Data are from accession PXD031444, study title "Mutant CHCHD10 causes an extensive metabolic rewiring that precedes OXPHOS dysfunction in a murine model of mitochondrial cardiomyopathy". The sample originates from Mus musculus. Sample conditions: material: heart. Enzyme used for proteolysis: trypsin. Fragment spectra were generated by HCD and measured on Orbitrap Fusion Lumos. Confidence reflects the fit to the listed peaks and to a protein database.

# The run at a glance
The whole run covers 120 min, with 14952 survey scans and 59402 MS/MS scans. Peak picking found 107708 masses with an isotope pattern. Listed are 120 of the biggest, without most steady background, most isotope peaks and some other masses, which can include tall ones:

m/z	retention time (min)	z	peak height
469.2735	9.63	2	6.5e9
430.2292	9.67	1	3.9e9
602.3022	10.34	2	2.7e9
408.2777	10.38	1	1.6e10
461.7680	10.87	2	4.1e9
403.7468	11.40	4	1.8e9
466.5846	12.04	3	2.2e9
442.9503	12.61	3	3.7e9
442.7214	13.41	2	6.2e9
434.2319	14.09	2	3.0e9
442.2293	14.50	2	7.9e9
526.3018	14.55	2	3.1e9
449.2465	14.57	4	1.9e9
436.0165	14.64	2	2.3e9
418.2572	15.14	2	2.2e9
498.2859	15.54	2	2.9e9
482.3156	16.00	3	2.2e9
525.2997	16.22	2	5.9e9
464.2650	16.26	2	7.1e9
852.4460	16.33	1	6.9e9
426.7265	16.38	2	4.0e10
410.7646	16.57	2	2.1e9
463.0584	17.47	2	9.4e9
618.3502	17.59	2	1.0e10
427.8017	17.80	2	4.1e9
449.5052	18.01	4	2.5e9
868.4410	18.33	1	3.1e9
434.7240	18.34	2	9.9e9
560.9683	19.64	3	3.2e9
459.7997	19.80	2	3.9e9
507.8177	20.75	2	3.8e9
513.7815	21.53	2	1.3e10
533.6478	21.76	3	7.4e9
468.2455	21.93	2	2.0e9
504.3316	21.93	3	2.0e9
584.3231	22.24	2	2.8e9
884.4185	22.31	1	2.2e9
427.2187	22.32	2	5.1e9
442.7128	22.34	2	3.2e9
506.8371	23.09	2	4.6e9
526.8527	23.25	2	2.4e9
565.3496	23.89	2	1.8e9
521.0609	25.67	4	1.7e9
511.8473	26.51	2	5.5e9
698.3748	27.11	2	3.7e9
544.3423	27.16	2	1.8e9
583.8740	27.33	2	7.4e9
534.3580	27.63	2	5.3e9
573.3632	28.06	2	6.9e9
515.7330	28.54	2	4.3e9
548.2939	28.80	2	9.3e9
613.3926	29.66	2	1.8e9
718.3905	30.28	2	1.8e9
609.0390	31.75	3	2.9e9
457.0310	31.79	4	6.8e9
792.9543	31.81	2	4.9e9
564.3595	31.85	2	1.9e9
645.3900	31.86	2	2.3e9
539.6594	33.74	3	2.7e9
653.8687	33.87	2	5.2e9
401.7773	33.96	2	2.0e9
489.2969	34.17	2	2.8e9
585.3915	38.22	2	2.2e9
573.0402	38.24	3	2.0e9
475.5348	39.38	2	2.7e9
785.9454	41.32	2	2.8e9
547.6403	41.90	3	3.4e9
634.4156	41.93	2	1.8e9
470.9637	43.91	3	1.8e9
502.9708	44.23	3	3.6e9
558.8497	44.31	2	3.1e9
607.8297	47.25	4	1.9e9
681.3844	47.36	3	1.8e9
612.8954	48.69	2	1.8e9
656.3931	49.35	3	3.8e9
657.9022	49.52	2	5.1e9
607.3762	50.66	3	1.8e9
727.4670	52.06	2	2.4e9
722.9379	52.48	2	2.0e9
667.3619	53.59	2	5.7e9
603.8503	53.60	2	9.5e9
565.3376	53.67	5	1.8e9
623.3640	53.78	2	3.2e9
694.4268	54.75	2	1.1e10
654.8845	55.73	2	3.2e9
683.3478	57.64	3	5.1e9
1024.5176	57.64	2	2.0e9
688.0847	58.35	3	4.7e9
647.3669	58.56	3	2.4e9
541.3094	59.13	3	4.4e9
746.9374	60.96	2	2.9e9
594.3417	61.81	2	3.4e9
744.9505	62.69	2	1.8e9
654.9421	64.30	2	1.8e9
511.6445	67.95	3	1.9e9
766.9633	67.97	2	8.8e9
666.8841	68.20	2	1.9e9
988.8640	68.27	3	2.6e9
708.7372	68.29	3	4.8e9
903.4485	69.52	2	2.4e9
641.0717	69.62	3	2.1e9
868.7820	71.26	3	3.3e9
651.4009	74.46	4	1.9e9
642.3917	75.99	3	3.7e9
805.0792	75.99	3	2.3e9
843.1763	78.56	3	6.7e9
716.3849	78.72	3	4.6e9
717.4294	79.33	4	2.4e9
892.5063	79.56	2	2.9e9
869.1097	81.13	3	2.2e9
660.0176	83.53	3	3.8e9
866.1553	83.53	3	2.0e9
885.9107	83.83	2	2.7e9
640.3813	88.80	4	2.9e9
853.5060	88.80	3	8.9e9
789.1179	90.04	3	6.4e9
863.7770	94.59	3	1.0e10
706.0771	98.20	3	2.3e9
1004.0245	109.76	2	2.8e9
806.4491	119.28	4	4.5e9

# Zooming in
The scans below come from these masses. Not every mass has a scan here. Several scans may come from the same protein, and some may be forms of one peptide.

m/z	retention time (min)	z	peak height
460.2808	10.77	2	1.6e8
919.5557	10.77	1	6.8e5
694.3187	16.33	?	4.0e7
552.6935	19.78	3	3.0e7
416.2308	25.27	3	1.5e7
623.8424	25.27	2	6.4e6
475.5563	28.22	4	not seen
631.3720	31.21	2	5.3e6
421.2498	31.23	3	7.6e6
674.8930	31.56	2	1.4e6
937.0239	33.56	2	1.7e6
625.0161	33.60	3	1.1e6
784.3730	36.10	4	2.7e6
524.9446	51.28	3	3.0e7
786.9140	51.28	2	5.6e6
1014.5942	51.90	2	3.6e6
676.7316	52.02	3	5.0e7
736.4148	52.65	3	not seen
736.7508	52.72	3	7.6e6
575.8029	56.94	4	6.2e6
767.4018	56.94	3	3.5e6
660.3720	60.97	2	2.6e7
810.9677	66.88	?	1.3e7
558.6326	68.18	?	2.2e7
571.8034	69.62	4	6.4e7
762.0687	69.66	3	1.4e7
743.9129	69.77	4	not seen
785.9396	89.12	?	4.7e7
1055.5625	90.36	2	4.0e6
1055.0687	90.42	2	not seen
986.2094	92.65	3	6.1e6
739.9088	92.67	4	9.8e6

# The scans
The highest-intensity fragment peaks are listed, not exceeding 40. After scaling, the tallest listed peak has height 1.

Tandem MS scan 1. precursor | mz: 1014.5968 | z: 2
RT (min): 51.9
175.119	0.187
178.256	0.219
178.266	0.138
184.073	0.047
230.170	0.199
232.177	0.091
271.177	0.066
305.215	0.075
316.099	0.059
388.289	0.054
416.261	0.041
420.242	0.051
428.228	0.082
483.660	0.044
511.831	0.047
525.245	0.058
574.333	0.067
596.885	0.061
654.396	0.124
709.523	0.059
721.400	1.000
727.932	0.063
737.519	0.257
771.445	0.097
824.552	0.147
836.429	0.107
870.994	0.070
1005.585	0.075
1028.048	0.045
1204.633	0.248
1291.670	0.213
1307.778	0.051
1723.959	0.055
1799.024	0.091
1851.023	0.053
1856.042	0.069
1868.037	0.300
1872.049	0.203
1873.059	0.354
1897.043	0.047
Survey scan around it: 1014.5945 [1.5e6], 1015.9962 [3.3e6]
Peak labels:
175.119 y1+
416.261 y3+
574.333 y5+
721.400 y6+
836.429 y7+
1204.633 y11+
1291.670 y12+
737.519 b1+
824.552 b2+
596.885 b6++
1307.778 b7+
654.396 b7++
727.932 b8++
771.445 b9++
870.994 b11++
271.177 y2-NH3+
1723.959 b11-NH3+
709.523 a1+
1005.585 parent-H2O++
305.215 whole tag
Best hit: [+304.2071]-K[+304.2071]SPTVADFSAQIR
Estimated probability: 99%

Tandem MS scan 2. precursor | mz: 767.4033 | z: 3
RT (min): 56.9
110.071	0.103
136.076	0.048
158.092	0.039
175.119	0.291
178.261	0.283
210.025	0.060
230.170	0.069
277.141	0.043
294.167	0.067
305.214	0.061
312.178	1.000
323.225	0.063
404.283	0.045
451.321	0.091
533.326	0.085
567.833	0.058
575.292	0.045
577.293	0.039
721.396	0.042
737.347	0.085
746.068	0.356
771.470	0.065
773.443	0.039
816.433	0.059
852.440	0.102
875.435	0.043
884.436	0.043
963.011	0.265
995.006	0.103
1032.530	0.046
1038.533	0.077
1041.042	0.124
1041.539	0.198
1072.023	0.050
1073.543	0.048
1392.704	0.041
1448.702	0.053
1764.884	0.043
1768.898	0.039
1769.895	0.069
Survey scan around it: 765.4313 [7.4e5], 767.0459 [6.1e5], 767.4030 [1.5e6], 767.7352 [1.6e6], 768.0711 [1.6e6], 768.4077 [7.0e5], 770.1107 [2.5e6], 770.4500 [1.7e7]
Peak labels:
175.119 y1+
312.178 y2+
875.435 y7+
884.436 y14++
404.283 b1+
533.326 b2+
995.006 b14++
158.092 y1-NH3+
294.167 y2-H2O+
1448.702 y12-CH4SO+
852.440 y14-CH4SO++
771.470 b4-NH3+
746.068 parent-CH4SO+++
110.071 Imm-H
136.076 Imm-Y
305.214 whole tag
Best hit: [+304.2071]-VEVRPMM[+15.9949]YVALTYDHR
Estimated probability: 50%
Also possible: [+304.2071]-VEVRPM[+15.9949]MYVALTYDHR [40%]

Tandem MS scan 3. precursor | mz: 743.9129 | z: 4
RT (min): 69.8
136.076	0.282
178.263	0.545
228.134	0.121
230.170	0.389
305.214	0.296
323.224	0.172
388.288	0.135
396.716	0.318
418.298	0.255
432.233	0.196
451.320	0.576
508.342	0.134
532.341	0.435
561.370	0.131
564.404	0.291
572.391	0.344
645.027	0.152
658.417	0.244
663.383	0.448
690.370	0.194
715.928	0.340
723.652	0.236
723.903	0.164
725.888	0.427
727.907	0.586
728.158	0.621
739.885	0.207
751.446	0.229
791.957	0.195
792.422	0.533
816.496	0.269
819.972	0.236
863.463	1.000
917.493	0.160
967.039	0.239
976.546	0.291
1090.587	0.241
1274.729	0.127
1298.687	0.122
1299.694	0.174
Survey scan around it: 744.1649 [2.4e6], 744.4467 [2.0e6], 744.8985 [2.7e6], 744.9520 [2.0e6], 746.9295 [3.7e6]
Peak labels:
451.320 y1+
564.404 y2+
572.391 y4++
658.417 y6++
715.928 y7++
751.446 y8++
418.298 b1+
532.341 b2+
663.383 b3+
792.422 b4+
863.463 b5+
976.546 b6+
1090.587 b7+
727.907 parent-CH4SO++++
228.134 IN internal
136.076 Imm-Y
305.214 whole tag
728.158 parent-CH4SO++++ isotope
Best hit: [+304.2071]-LNMEAINYM[+15.9949]AADGDFK[+304.2071]IK[+304.2071]
Estimated probability: 90%

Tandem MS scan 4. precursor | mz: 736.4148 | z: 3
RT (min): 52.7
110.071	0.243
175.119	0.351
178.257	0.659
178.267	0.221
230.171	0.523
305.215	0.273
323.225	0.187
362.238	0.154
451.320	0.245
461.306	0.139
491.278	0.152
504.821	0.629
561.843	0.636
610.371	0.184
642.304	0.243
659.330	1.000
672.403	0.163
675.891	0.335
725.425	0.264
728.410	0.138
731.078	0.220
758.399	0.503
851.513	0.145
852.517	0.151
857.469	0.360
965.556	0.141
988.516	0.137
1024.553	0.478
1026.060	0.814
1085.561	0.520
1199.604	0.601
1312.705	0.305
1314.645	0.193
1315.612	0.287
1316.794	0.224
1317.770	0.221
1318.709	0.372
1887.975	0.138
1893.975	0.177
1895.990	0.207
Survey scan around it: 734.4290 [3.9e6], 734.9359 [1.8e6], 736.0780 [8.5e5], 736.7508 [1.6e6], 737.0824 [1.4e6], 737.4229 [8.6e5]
Peak labels:
175.119 y1+
659.330 y5+
758.399 y6+
857.469 y7+
988.516 y8+
1085.561 y9+
1199.604 y10+
1314.645 y11+
362.238 b1+
461.306 b2+
504.821 b4++
561.843 b5++
610.371 b6++
675.891 b7++
725.425 b8++
642.304 y5-NH3+
305.215 whole tag
Best hit: [+304.2071]-GVK[+304.2071]DNPMVVPLC[+57.0215]NR
Estimated probability: 99%

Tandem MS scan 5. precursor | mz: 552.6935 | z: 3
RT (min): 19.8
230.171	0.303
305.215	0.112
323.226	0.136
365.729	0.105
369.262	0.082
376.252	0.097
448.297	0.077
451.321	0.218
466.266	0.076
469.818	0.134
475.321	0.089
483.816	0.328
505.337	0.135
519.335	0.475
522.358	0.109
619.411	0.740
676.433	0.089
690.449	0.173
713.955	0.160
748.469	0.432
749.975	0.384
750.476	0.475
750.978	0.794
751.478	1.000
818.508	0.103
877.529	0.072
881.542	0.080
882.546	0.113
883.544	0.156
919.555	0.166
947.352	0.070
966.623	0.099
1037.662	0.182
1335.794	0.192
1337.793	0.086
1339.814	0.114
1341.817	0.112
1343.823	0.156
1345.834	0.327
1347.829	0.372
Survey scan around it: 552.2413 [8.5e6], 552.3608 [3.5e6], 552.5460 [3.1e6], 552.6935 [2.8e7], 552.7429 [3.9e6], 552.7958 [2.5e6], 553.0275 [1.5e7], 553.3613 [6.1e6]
Peak labels:
451.321 y1+
522.358 y2+
619.411 y3+
690.449 y4+
818.508 y6+
919.555 y7+
369.262 b1++
448.297 b3++
966.623 b4+
483.816 b4++
1037.662 b5+
519.335 b5++
305.215 whole tag
Best hit: [+304.2071]-K[+304.2071]TGAAPAK[+304.2071]
Estimated probability: 99%

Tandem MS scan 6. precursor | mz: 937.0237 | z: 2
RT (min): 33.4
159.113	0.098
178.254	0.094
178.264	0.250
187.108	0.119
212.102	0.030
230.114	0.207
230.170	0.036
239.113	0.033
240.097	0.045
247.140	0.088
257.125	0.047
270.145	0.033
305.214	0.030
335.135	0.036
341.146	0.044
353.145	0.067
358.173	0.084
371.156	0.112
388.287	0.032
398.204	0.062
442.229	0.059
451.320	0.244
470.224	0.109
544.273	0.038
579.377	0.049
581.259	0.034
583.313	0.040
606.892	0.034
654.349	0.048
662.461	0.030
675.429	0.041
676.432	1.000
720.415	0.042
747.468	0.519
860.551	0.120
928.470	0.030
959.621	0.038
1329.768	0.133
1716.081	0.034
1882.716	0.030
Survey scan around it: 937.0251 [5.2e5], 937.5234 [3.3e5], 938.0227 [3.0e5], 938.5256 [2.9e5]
Peak labels:
451.320 y1+
579.377 y2+
676.432 y3+
747.468 y4+
860.551 y5+
959.621 y6+
1329.768 y10+
187.108 b2+
544.273 b5+
720.415 y11-H2O++
270.145 b3-H2O+
398.204 b4-H2O+
159.113 a2+
212.102 TQ-H2O internal
230.114 TQ internal
257.125 QQ internal
358.173 TQQ internal
371.156 PGSE internal
470.224 PGSEV internal
583.313 PGSEVI internal
305.214 whole tag
Best hit: SVTQQPGSEVIAPQK[+304.2071]
Estimated probability: 99%

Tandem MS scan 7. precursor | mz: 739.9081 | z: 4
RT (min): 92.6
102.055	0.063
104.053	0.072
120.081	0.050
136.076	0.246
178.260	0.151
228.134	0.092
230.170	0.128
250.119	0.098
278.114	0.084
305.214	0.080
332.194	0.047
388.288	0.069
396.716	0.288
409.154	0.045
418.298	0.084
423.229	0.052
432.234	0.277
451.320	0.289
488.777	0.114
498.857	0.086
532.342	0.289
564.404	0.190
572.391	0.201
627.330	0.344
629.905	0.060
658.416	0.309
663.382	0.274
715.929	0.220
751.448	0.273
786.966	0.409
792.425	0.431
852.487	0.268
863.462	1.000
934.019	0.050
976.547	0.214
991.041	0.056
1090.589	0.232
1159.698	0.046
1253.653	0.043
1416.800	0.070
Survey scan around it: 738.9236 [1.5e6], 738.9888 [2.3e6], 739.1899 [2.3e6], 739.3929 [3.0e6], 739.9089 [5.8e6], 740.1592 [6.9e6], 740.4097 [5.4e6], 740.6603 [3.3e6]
Compared with scan 3, the neutral mass is about 16.02 Da lighter. The peaks in common include that scan's b6+, b7+, y1+, y2+, y4++, y6++, y7++ and y8++.
Peak labels:
451.320 y1+
564.404 y2+
498.857 y3++
572.391 y4++
629.905 y5++
658.416 y6++
715.929 y7++
751.448 y8++
786.966 y9++
852.487 y10++
934.019 y11++
991.041 y12++
418.298 b1+
532.342 b2+
663.382 b3+
792.425 b4+
863.462 b5+
976.547 b6+
1090.589 b7+
1253.653 b8+
228.134 IN internal
250.119 NY-CO internal
278.114 NY internal
409.154 NYM internal
102.055 Imm-E
104.053 Imm-M
120.081 Imm-F
136.076 Imm-Y
305.214 whole tag
Best hit: [+304.2071]-LNMEAINYMAADGDFK[+304.2071]IK[+304.2071]
Estimated probability: 99%

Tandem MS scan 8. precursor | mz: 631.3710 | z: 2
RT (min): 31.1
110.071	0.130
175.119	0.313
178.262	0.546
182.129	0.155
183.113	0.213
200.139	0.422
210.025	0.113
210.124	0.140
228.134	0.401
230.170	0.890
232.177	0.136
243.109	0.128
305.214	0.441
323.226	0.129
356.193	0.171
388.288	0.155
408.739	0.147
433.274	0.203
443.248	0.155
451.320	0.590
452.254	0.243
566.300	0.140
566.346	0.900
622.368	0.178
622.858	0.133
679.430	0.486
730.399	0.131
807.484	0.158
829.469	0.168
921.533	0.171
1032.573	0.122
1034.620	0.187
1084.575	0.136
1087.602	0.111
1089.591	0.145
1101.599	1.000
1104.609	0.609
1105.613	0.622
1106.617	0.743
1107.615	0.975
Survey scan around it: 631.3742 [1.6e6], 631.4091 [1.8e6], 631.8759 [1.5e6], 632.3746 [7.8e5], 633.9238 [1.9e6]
Peak labels:
175.119 y1+
730.399 y6+
829.469 y7+
433.274 b1+
408.739 b4++
452.254 b5++
566.300 y5-NH3+
443.248 b5-H2O++
622.368 parent-H2O++
622.858 parent-NH3++
110.071 Imm-H
305.214 whole tag
Best hit: [+304.2071]-QVFHSLAR
Estimated probability: 99%

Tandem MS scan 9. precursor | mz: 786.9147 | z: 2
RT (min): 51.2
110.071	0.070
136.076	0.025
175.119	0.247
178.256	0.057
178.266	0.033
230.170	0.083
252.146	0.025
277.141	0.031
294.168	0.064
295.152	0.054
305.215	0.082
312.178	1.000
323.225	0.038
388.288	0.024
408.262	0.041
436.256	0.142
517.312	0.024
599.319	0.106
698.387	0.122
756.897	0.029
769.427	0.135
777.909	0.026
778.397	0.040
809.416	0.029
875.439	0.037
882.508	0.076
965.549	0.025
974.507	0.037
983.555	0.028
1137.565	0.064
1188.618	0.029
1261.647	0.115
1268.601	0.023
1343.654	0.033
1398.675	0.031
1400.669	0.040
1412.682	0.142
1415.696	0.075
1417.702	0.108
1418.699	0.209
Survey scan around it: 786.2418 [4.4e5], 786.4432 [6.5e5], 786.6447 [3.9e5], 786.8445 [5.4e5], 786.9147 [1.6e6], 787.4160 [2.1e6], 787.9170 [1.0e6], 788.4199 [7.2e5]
Peak labels:
175.119 y1+
312.178 y2+
875.439 y7+
974.507 y8+
1137.565 y9+
436.256 b1+
599.319 b2+
698.387 b3+
769.427 b4+
882.508 b5+
983.555 b6+
1261.647 b8+
294.168 y2-H2O+
295.152 y2-NH3+
965.549 b6-H2O+
408.262 a1+
777.909 parent-H2O++
778.397 parent-NH3++
110.071 Imm-H
136.076 Imm-Y
305.215 whole tag
Best hit: [+304.2071]-MYVALTYDHR
Estimated probability: 99%

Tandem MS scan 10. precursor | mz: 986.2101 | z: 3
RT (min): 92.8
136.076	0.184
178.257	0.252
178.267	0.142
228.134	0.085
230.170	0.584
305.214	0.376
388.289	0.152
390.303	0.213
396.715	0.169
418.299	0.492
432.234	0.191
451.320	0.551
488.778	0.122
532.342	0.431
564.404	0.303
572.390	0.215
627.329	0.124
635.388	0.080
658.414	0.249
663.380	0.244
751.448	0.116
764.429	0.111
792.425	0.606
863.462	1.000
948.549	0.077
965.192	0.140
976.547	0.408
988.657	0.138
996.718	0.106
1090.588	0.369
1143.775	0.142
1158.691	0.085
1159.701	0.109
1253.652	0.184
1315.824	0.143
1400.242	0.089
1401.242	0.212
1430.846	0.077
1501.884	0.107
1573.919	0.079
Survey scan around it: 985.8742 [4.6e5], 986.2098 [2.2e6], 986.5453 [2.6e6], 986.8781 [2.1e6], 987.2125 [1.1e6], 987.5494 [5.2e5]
Same neutral mass as scan 7, in a different charge state and at about the same time. The peaks in common include that scan's b6+, b7+, b8+, y1+, y2+, y4++, y6++ and y8++.
Peak labels:
451.320 y1+
564.404 y2+
1143.775 y4+
572.390 y4++
1315.824 y6+
658.414 y6++
1430.846 y7+
1501.884 y8+
751.448 y8++
418.299 b1+
532.342 b2+
663.380 b3+
792.425 b4+
863.462 b5+
976.547 b6+
1090.588 b7+
1253.652 b8+
390.303 a1+
635.388 a3+
764.429 a4+
948.549 a6+
228.134 IN internal
136.076 Imm-Y
305.214 whole tag
Best hit: [+304.2071]-LNMEAINYMAADGDFK[+304.2071]IK[+304.2071]
Estimated probability: 99%

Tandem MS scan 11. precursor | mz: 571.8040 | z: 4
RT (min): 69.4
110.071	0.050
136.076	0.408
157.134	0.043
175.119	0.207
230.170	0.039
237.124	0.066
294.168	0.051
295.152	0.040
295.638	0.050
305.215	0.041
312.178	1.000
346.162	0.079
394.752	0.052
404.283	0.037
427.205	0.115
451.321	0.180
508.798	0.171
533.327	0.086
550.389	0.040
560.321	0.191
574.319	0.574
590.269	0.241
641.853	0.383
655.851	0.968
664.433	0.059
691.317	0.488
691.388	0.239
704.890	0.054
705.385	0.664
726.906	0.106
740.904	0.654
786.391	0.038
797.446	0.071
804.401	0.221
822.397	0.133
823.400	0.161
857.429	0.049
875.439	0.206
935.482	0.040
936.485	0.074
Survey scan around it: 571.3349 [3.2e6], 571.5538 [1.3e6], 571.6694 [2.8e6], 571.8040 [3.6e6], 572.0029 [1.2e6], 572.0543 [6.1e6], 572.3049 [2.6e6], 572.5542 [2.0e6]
Compared with scan 9, the neutral mass is about 711.37 Da heavier. Shared peaks include scan 9's y1+, y2+ and y7+.
Peak labels:
175.119 y1+
312.178 y2+
427.205 y3+
590.269 y4+
295.638 y4++
691.317 y5+
346.162 y5++
804.401 y6+
875.439 y7+
404.283 b1+
533.327 b2+
394.752 b4++
508.798 b6++
574.319 b7++
655.851 b8++
705.385 b9++
740.904 b10++
797.446 b11++
294.168 y2-H2O+
295.152 y2-NH3+
786.391 y6-H2O+
857.429 y7-H2O+
110.071 Imm-H
136.076 Imm-Y
305.215 whole tag
Best hit: [+304.2071]-VEVRPMMYVALTYDHR
Estimated probability: 99%

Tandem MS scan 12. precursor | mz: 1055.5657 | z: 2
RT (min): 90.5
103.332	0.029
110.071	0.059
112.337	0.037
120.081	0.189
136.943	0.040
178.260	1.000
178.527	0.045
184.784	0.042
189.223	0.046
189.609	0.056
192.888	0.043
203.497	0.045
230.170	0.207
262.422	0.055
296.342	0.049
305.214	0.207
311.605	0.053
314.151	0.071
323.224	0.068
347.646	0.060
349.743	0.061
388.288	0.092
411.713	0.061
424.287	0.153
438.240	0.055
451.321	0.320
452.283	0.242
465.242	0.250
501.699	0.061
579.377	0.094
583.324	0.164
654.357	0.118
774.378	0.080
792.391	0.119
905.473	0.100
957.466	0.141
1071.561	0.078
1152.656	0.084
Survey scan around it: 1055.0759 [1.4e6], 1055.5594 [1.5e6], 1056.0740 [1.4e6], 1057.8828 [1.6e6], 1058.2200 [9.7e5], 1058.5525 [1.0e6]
Peak labels:
451.321 y1+
579.377 y2+
1152.656 y7+
452.283 b1+
583.324 b2+
654.357 b3+
957.466 b6+
424.287 a1+
120.081 Imm-F
305.214 whole tag
Best hit: [+304.2071]-FMATSDLMSELQK[+304.2071] picked at isotope +1
Estimated probability: 99%

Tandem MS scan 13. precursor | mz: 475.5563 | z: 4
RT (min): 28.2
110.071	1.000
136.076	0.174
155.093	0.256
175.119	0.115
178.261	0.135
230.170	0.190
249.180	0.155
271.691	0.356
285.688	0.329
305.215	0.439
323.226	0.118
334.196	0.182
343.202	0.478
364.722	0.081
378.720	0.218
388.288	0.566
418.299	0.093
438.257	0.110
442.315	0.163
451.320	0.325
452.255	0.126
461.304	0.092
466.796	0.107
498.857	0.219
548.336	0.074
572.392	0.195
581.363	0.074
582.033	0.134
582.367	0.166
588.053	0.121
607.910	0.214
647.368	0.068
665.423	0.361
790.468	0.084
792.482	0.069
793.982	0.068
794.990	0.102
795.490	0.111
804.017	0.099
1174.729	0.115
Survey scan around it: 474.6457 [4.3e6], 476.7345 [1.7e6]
Peak labels:
451.320 y1+
442.315 y2++
498.857 y3++
572.392 y4++
607.910 y5++
665.423 y6++
588.053 y7+++
285.688 b2++
343.202 b3++
378.720 b4++
452.255 b5++
334.196 b3-H2O++
548.336 K[+304.2071]D internal
110.071 Imm-H
305.215 whole tag
Best hit: HK[+304.2071]DAFLK[+304.2071]K[+304.2071]
Estimated probability: 99%

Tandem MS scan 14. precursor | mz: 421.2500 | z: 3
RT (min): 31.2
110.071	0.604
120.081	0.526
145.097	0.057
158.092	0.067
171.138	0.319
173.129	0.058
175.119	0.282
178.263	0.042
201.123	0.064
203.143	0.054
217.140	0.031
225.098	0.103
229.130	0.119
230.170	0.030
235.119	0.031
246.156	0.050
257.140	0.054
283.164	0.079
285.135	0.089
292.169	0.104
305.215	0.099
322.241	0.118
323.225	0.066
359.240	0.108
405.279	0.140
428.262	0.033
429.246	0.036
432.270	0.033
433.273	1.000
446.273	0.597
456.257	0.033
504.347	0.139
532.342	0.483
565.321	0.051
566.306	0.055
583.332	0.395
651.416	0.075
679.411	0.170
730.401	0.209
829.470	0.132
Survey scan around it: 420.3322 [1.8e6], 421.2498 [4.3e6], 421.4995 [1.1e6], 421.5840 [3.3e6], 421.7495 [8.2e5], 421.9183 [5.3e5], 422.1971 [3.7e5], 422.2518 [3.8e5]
The same neutral mass as scan 8, in a different charge state and at about the same time. The peaks in common include that scan's b1+, y1+, y6+ and y7+.
Peak labels:
175.119 y1+
246.156 y2+
359.240 y3+
446.273 y4+
583.332 y5+
292.169 y5++
730.401 y6+
829.470 y7+
433.273 b1+
532.342 b2+
679.411 b3+
158.092 y1-NH3+
229.130 y2-NH3+
428.262 y4-H2O+
429.246 y4-NH3+
565.321 y5-H2O+
566.306 y5-NH3+
283.164 y5-H2O++
405.279 a1+
504.347 a2+
651.416 a3+
173.129 SL-CO internal
201.123 SL internal
225.098 HS internal
257.140 FH-CO internal
285.135 FH internal
110.071 Imm-H
120.081 Imm-F
305.215 whole tag
Best hit: [+304.2071]-QVFHSLAR
Estimated probability: 99%

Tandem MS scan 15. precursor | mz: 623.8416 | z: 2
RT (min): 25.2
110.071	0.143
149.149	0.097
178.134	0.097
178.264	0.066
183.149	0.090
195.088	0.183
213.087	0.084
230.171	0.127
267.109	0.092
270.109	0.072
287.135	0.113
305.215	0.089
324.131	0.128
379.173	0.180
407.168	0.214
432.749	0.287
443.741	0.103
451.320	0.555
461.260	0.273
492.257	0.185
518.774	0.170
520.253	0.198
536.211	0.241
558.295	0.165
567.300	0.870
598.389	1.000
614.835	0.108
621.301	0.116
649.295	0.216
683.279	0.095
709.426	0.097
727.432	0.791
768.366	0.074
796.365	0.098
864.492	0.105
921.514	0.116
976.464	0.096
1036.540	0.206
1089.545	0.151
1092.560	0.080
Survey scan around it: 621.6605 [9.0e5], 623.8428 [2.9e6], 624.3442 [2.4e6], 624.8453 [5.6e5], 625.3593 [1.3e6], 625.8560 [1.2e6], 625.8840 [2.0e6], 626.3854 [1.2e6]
Peak labels:
451.320 y1+
598.389 y2+
727.432 y3+
864.492 y4+
432.749 y4++
921.514 y5+
461.260 y5++
1036.540 y6+
518.774 y6++
567.300 y7++
520.253 b5+
649.295 b6+
796.365 b7+
709.426 y3-H2O+
558.295 y7-H2O++
183.149 a2+
492.257 a5+
621.301 a6+
768.366 a7+
614.835 parent-H2O++
195.088 GH internal
213.087 PD internal
267.109 HE internal
270.109 PDG internal
324.131 GHE internal
407.168 PDGH internal
536.211 PDGHE internal
683.279 PDGHEF internal
110.071 Imm-H
305.215 whole tag
Best hit: LPDGHEFK[+304.2071]
Estimated probability: 99%

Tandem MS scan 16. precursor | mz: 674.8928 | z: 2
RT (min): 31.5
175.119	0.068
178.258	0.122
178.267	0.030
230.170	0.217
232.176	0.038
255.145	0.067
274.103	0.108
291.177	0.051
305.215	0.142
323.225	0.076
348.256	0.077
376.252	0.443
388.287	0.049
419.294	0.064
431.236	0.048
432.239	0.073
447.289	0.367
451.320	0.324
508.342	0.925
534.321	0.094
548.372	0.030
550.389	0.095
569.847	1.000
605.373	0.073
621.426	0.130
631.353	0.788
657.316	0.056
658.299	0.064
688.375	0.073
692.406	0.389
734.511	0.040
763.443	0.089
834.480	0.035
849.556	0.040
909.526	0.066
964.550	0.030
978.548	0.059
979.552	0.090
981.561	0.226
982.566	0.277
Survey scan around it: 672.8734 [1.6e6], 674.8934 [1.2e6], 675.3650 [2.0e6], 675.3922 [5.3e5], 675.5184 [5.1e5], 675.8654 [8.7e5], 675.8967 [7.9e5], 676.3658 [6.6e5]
Peak labels:
451.320 y1+
550.389 y2+
621.426 y3+
734.511 y4+
274.103 b3+
305.215 whole tag
Best hit: SGEVQNLAVK[+304.2071]
Estimated probability: 80%

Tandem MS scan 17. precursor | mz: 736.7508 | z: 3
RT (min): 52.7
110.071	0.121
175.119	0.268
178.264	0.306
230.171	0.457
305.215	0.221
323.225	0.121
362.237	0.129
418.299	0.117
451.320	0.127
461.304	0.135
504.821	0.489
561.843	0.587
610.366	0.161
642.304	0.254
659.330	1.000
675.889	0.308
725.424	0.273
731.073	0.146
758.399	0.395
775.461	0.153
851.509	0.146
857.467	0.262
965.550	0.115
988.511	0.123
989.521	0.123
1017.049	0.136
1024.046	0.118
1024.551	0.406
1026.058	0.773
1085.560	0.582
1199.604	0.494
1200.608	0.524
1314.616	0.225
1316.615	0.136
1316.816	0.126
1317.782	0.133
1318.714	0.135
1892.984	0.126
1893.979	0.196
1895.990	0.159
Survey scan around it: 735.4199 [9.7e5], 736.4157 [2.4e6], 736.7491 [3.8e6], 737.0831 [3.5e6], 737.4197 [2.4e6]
Peak labels:
175.119 y1+
659.330 y5+
758.399 y6+
857.467 y7+
988.511 y8+
1085.560 y9+
1199.604 y10+
362.237 b1+
461.304 b2+
504.821 b4++
561.843 b5++
610.366 b6++
675.889 b7++
725.424 b8++
642.304 y5-NH3+
305.215 whole tag
989.521 y8+ isotope
1200.608 y10+ isotope
Best hit: [+304.2071]-GVK[+304.2071]DNPMVVPLC[+57.0215]NR picked at isotope +1
Estimated probability: 99%

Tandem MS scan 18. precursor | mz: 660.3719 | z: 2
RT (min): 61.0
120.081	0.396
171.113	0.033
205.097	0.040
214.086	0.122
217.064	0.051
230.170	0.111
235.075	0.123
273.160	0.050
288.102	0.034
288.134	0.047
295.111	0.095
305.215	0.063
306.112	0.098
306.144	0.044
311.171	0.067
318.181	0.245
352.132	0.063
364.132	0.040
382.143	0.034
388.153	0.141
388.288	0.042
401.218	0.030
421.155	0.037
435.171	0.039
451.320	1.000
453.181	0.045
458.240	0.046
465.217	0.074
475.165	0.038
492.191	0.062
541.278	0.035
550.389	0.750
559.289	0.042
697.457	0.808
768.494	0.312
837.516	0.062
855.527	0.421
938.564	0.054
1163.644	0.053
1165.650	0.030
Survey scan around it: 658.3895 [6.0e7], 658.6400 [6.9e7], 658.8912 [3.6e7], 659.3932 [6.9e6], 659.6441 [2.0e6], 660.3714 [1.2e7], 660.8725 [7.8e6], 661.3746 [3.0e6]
Peak labels:
451.320 y1+
550.389 y2+
697.457 y3+
768.494 y4+
855.527 y5+
171.113 b2+
318.181 b3+
465.217 b4+
837.516 y5-H2O+
938.564 y6-CH4SO+
401.218 b4-CH4SO+
559.289 b6-CH4SO+
205.097 GF internal
217.064 M[+15.9949]S-H2O internal
235.075 M[+15.9949]S internal
288.102 M[+15.9949]SA-H2O internal
288.134 SAF-H2O internal
295.111 FM[+15.9949] internal
306.112 M[+15.9949]SA internal
306.144 SAF internal
352.132 GFM[+15.9949] internal
364.132 FM[+15.9949]S-H2O internal
382.143 FM[+15.9949]S internal
453.181 FM[+15.9949]SA internal
120.081 Imm-F
305.215 whole tag
Best hit: LGFM[+15.9949]SAFVK[+304.2071]
Estimated probability: 99%

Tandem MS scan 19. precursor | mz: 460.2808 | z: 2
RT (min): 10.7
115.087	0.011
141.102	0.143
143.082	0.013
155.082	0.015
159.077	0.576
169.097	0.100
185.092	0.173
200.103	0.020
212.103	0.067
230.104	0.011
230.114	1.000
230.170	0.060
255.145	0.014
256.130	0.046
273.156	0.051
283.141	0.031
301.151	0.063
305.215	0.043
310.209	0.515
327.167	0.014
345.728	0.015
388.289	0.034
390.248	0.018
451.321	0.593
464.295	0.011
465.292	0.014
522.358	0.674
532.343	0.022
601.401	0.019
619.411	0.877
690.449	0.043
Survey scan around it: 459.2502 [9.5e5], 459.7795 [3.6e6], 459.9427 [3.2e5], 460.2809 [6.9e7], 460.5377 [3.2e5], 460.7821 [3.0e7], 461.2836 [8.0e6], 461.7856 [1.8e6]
Relative to scan 5, this peptide measures about 736.51 Da lighter. Shared peaks include that scan's y1+, y2+, y3+ and y4+. Moved by the same mass: that scan's b4+ to 230.114 (b3+ here), b5+ to 301.151 (b4+ here).
Peak labels:
451.321 y1+
522.358 y2+
619.411 y3+
690.449 y4+
345.728 y4++
159.077 b2+
230.114 b3+
301.151 b4+
601.401 y3-H2O+
212.103 b3-H2O+
283.141 b4-H2O+
273.156 a4+
115.087 AA-CO internal
141.102 AP-CO internal
143.082 AA internal
169.097 AP internal
200.103 GAA internal
305.215 whole tag
Best hit: TGAAPAK[+304.2071]
Estimated probability: 98%

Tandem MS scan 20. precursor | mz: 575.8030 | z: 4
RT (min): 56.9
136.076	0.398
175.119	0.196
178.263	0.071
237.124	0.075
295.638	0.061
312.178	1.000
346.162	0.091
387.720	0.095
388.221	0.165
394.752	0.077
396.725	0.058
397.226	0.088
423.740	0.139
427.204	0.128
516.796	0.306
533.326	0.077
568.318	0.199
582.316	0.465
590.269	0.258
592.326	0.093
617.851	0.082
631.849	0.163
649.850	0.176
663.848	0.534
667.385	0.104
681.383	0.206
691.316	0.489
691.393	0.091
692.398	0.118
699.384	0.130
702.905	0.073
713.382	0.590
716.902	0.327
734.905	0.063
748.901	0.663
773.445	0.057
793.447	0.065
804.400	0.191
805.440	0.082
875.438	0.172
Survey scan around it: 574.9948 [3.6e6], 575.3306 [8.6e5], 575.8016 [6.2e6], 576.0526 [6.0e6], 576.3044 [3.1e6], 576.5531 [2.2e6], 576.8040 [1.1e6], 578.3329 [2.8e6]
Against scan 11, the neutral mass is about 16.00 Da heavier. The peaks in common include that scan's y2+, y3+, y4+, y4++, y5+, y5++, y6+ and y7+. Moved by the same mass, divided by the ion's charge: that scan's b6++ to 516.796, b7++ to 582.316, b8++ to 663.848, b9++ to 713.382, b10++ to 748.901.
Peak labels:
175.119 y1+
312.178 y2+
427.204 y3+
590.269 y4+
295.638 y4++
691.316 y5+
346.162 y5++
804.400 y6+
875.438 y7+
533.326 b2+
394.752 b4++
516.796 b6++
582.316 b7++
663.848 b8++
713.382 b9++
748.901 b10++
805.440 b11++
136.076 Imm-Y
Best hit: [+304.2071]-VEVRPM[+15.9949]MYVALTYDHR
Estimated probability: 90%
Also possible: [+304.2071]-VEVRPMM[+15.9949]YVALTYDHR [10%]

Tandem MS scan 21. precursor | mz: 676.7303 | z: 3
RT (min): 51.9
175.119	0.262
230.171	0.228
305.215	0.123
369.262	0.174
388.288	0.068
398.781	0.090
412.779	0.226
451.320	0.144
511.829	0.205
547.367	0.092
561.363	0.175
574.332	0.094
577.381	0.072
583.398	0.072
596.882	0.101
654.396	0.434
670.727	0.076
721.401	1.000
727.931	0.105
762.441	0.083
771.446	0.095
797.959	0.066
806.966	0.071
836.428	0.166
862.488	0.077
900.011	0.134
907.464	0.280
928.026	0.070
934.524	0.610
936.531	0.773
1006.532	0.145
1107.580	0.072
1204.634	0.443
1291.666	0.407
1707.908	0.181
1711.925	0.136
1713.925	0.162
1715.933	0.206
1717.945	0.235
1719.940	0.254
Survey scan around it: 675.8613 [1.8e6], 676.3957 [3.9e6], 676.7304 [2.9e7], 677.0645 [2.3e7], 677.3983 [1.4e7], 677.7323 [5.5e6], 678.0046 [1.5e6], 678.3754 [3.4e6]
The same neutral mass as scan 1, at another charge and at about the same time. Recurring here: that scan's b8++, b9++, y1+, y5+, y6+, y7+, y11+ and y12+.
Peak labels:
175.119 y1+
574.332 y5+
721.401 y6+
836.428 y7+
907.464 y8+
1006.532 y9+
1107.580 y10+
1204.634 y11+
1291.666 y12+
369.262 b1++
412.779 b2++
511.829 b4++
561.363 b5++
596.882 b6++
654.396 b7++
727.931 b8++
771.446 b9++
806.966 b10++
762.441 b9-H2O++
797.959 b10-H2O++
862.488 b11-NH3++
670.727 parent-H2O+++
305.215 whole tag
Best hit: [+304.2071]-K[+304.2071]SPTVADFSAQIR
Estimated probability: 99%

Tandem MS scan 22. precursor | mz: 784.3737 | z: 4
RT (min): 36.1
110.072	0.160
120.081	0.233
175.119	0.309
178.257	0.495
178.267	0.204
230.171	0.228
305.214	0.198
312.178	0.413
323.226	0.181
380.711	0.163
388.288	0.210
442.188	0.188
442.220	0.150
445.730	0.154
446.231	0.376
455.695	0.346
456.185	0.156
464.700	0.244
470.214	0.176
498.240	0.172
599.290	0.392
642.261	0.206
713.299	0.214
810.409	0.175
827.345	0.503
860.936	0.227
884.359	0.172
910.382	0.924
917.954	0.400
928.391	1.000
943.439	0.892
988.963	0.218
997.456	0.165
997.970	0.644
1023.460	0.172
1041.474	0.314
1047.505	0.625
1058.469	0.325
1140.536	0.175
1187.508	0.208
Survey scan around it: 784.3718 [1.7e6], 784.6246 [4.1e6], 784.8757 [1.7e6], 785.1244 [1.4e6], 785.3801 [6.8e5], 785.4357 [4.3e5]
Peak labels:
175.119 y1+
312.178 y2+
599.290 y5+
943.439 y8+
1058.469 y9+
1187.508 y10+
810.409 y11++
860.936 y12++
917.954 y13++
997.970 y14++
1047.505 y15++
470.214 b4+
642.261 b6+
713.299 b7+
827.345 b8+
928.391 b9+
464.700 b9++
1041.474 b10+
1140.536 b11+
988.963 y14-H2O++
910.382 b9-H2O+
455.695 b9-H2O++
456.185 b9-NH3++
1023.460 b10-H2O+
442.220 a4+
110.072 Imm-H
120.081 Imm-F
305.214 whole tag
Best hit: FNAHGDANTIVC[+57.0215]NTK[+304.2071]EDGTWGTEHR
Estimated probability: 99%

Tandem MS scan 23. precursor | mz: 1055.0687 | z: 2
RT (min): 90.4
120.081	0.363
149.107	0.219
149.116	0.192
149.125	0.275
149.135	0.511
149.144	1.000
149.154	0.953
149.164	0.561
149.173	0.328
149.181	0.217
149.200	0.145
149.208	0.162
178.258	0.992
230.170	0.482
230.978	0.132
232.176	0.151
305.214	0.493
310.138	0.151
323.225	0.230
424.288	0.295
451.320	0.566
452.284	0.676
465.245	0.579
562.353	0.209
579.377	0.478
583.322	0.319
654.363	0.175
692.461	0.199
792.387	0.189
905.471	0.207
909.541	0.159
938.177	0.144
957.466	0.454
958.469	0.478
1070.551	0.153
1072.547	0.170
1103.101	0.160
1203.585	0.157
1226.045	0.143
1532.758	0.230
Peak labels:
451.320 y1+
579.377 y2+
692.461 y3+
452.284 b1+
583.322 b2+
654.363 b3+
957.466 b6+
1070.551 b7+
562.353 y2-NH3+
424.288 a1+
120.081 Imm-F
305.214 whole tag
958.469 b6+ isotope
Best hit: [+304.2071]-FMATSDLMSELQK[+304.2071]
Estimated probability: 99%

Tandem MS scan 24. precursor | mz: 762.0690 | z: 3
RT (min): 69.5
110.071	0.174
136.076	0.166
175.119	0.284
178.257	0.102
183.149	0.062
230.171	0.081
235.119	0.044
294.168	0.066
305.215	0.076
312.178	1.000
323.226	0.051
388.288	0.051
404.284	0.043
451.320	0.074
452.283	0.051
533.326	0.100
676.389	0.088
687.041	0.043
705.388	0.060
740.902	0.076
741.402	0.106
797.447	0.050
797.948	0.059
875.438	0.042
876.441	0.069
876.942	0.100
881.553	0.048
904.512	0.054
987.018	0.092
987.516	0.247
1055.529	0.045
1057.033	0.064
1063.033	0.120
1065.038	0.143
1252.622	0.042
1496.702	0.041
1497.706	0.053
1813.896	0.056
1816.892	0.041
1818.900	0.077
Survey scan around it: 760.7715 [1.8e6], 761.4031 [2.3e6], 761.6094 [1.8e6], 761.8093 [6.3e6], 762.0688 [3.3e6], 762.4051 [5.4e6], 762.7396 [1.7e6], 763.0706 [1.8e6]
Same neutral mass as scan 11, in a different charge state and at about the same time. Shared peaks include that scan's b1+, b2+, b9++, b10++, b11++, y1+, y2+ and y7+.
Peak labels:
175.119 y1+
312.178 y2+
875.438 y7+
1496.702 y12+
876.441 y14++
404.284 b1+
533.326 b2+
705.388 b9++
740.902 b10++
797.447 b11++
987.018 b14++
294.168 y2-H2O+
110.071 Imm-H
136.076 Imm-Y
305.215 whole tag
741.402 b10++ isotope
797.948 b11++ isotope
876.942 y14++ isotope
1497.706 y12+ isotope
Best hit: [+304.2071]-VEVRPMMYVALTYDHR
Estimated probability: 99%

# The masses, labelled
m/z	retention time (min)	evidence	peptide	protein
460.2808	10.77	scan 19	TGAAPAK[+304.2071]	Dlst
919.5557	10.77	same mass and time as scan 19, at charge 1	TGAAPAK[+304.2071]	Dlst
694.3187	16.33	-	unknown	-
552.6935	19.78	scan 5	[+304.2071]-K[+304.2071]TGAAPAK[+304.2071]	Dlst
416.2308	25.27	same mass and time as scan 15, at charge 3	LPDGHEFK[+304.2071]	Lgals1
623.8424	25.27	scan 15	LPDGHEFK[+304.2071]	Lgals1
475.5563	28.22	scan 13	HK[+304.2071]DAFLK[+304.2071]K[+304.2071]	Dlst
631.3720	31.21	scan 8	[+304.2071]-QVFHSLAR	Cand2
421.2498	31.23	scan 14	[+304.2071]-QVFHSLAR	Cand2
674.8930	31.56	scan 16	SGEVQNLAVK[+304.2071] (uncertain)	Cand2, if the peptide is right
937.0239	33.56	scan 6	SVTQQPGSEVIAPQK[+304.2071]	Vars1
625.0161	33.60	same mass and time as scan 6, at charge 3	SVTQQPGSEVIAPQK[+304.2071]	Vars1
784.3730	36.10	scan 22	FNAHGDANTIVC[+57.0215]NTK[+304.2071]EDGTWGTEHR	Lgals1
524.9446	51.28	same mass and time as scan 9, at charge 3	[+304.2071]-MYVALTYDHR	Dlst
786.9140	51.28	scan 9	[+304.2071]-MYVALTYDHR	Dlst
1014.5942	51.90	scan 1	[+304.2071]-K[+304.2071]SPTVADFSAQIR	Cand2
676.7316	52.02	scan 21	[+304.2071]-K[+304.2071]SPTVADFSAQIR	Cand2
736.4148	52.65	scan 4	[+304.2071]-GVK[+304.2071]DNPMVVPLC[+57.0215]NR	Vars1
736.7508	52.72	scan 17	[+304.2071]-GVK[+304.2071]DNPMVVPLC[+57.0215]NR picked at isotope +1	Vars1
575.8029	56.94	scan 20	[+304.2071]-VEVRPM[+15.9949]MYVALTYDHR (site uncertain)	Dlst
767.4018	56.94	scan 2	[+304.2071]-VEVRPMM[+15.9949]YVALTYDHR (site uncertain)	Dlst
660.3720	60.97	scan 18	LGFM[+15.9949]SAFVK[+304.2071]	Dlst
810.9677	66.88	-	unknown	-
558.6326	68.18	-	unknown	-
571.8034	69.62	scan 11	[+304.2071]-VEVRPMMYVALTYDHR	Dlst
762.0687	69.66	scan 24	[+304.2071]-VEVRPMMYVALTYDHR	Dlst
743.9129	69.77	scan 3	[+304.2071]-LNMEAINYM[+15.9949]AADGDFK[+304.2071]IK[+304.2071]	Lgals1
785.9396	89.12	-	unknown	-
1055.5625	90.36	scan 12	[+304.2071]-FMATSDLMSELQK[+304.2071] picked at isotope +1	Cand2
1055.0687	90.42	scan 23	[+304.2071]-FMATSDLMSELQK[+304.2071]	Cand2
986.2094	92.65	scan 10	[+304.2071]-LNMEAINYMAADGDFK[+304.2071]IK[+304.2071]	Lgals1
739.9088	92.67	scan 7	[+304.2071]-LNMEAINYMAADGDFK[+304.2071]IK[+304.2071]	Lgals1

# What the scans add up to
- Scans 1, 8, 12, 14, 21 and 23: 3 peptides of Cullin-associated NEDD8-dissociated protein 2 (Cand2, Q6ZQ73). These scans cover residues 24-36, 798-805 and 1195-1207 of its 1235 residues. Scan 16 may belong here too.
- Scans 2, 5, 9, 11, 13, 18, 19, 20 and 24: 6 peptides of Dihydrolipoyllysine-residue succinyltransferase component of 2-oxoglutarate dehydrogenase complex, mitochondrial (Dlst, Q9D2G2). These scans cover residues 146-153, 267-274, 279-287 and 411-426 of its 454 residues.
- Scans 3, 7, 10, 15 and 22: 3 peptides of Galectin-1 (Lgals1, P16045). These scans cover residues 50-74, 101-108 and 113-130 of its 135 residues.
- Scans 4, 6 and 17: 2 peptides of Valine--tRNA ligase (Vars1, Q9Z1Q9). These scans cover residues 215-229 and 651-664 of its 1263 residues.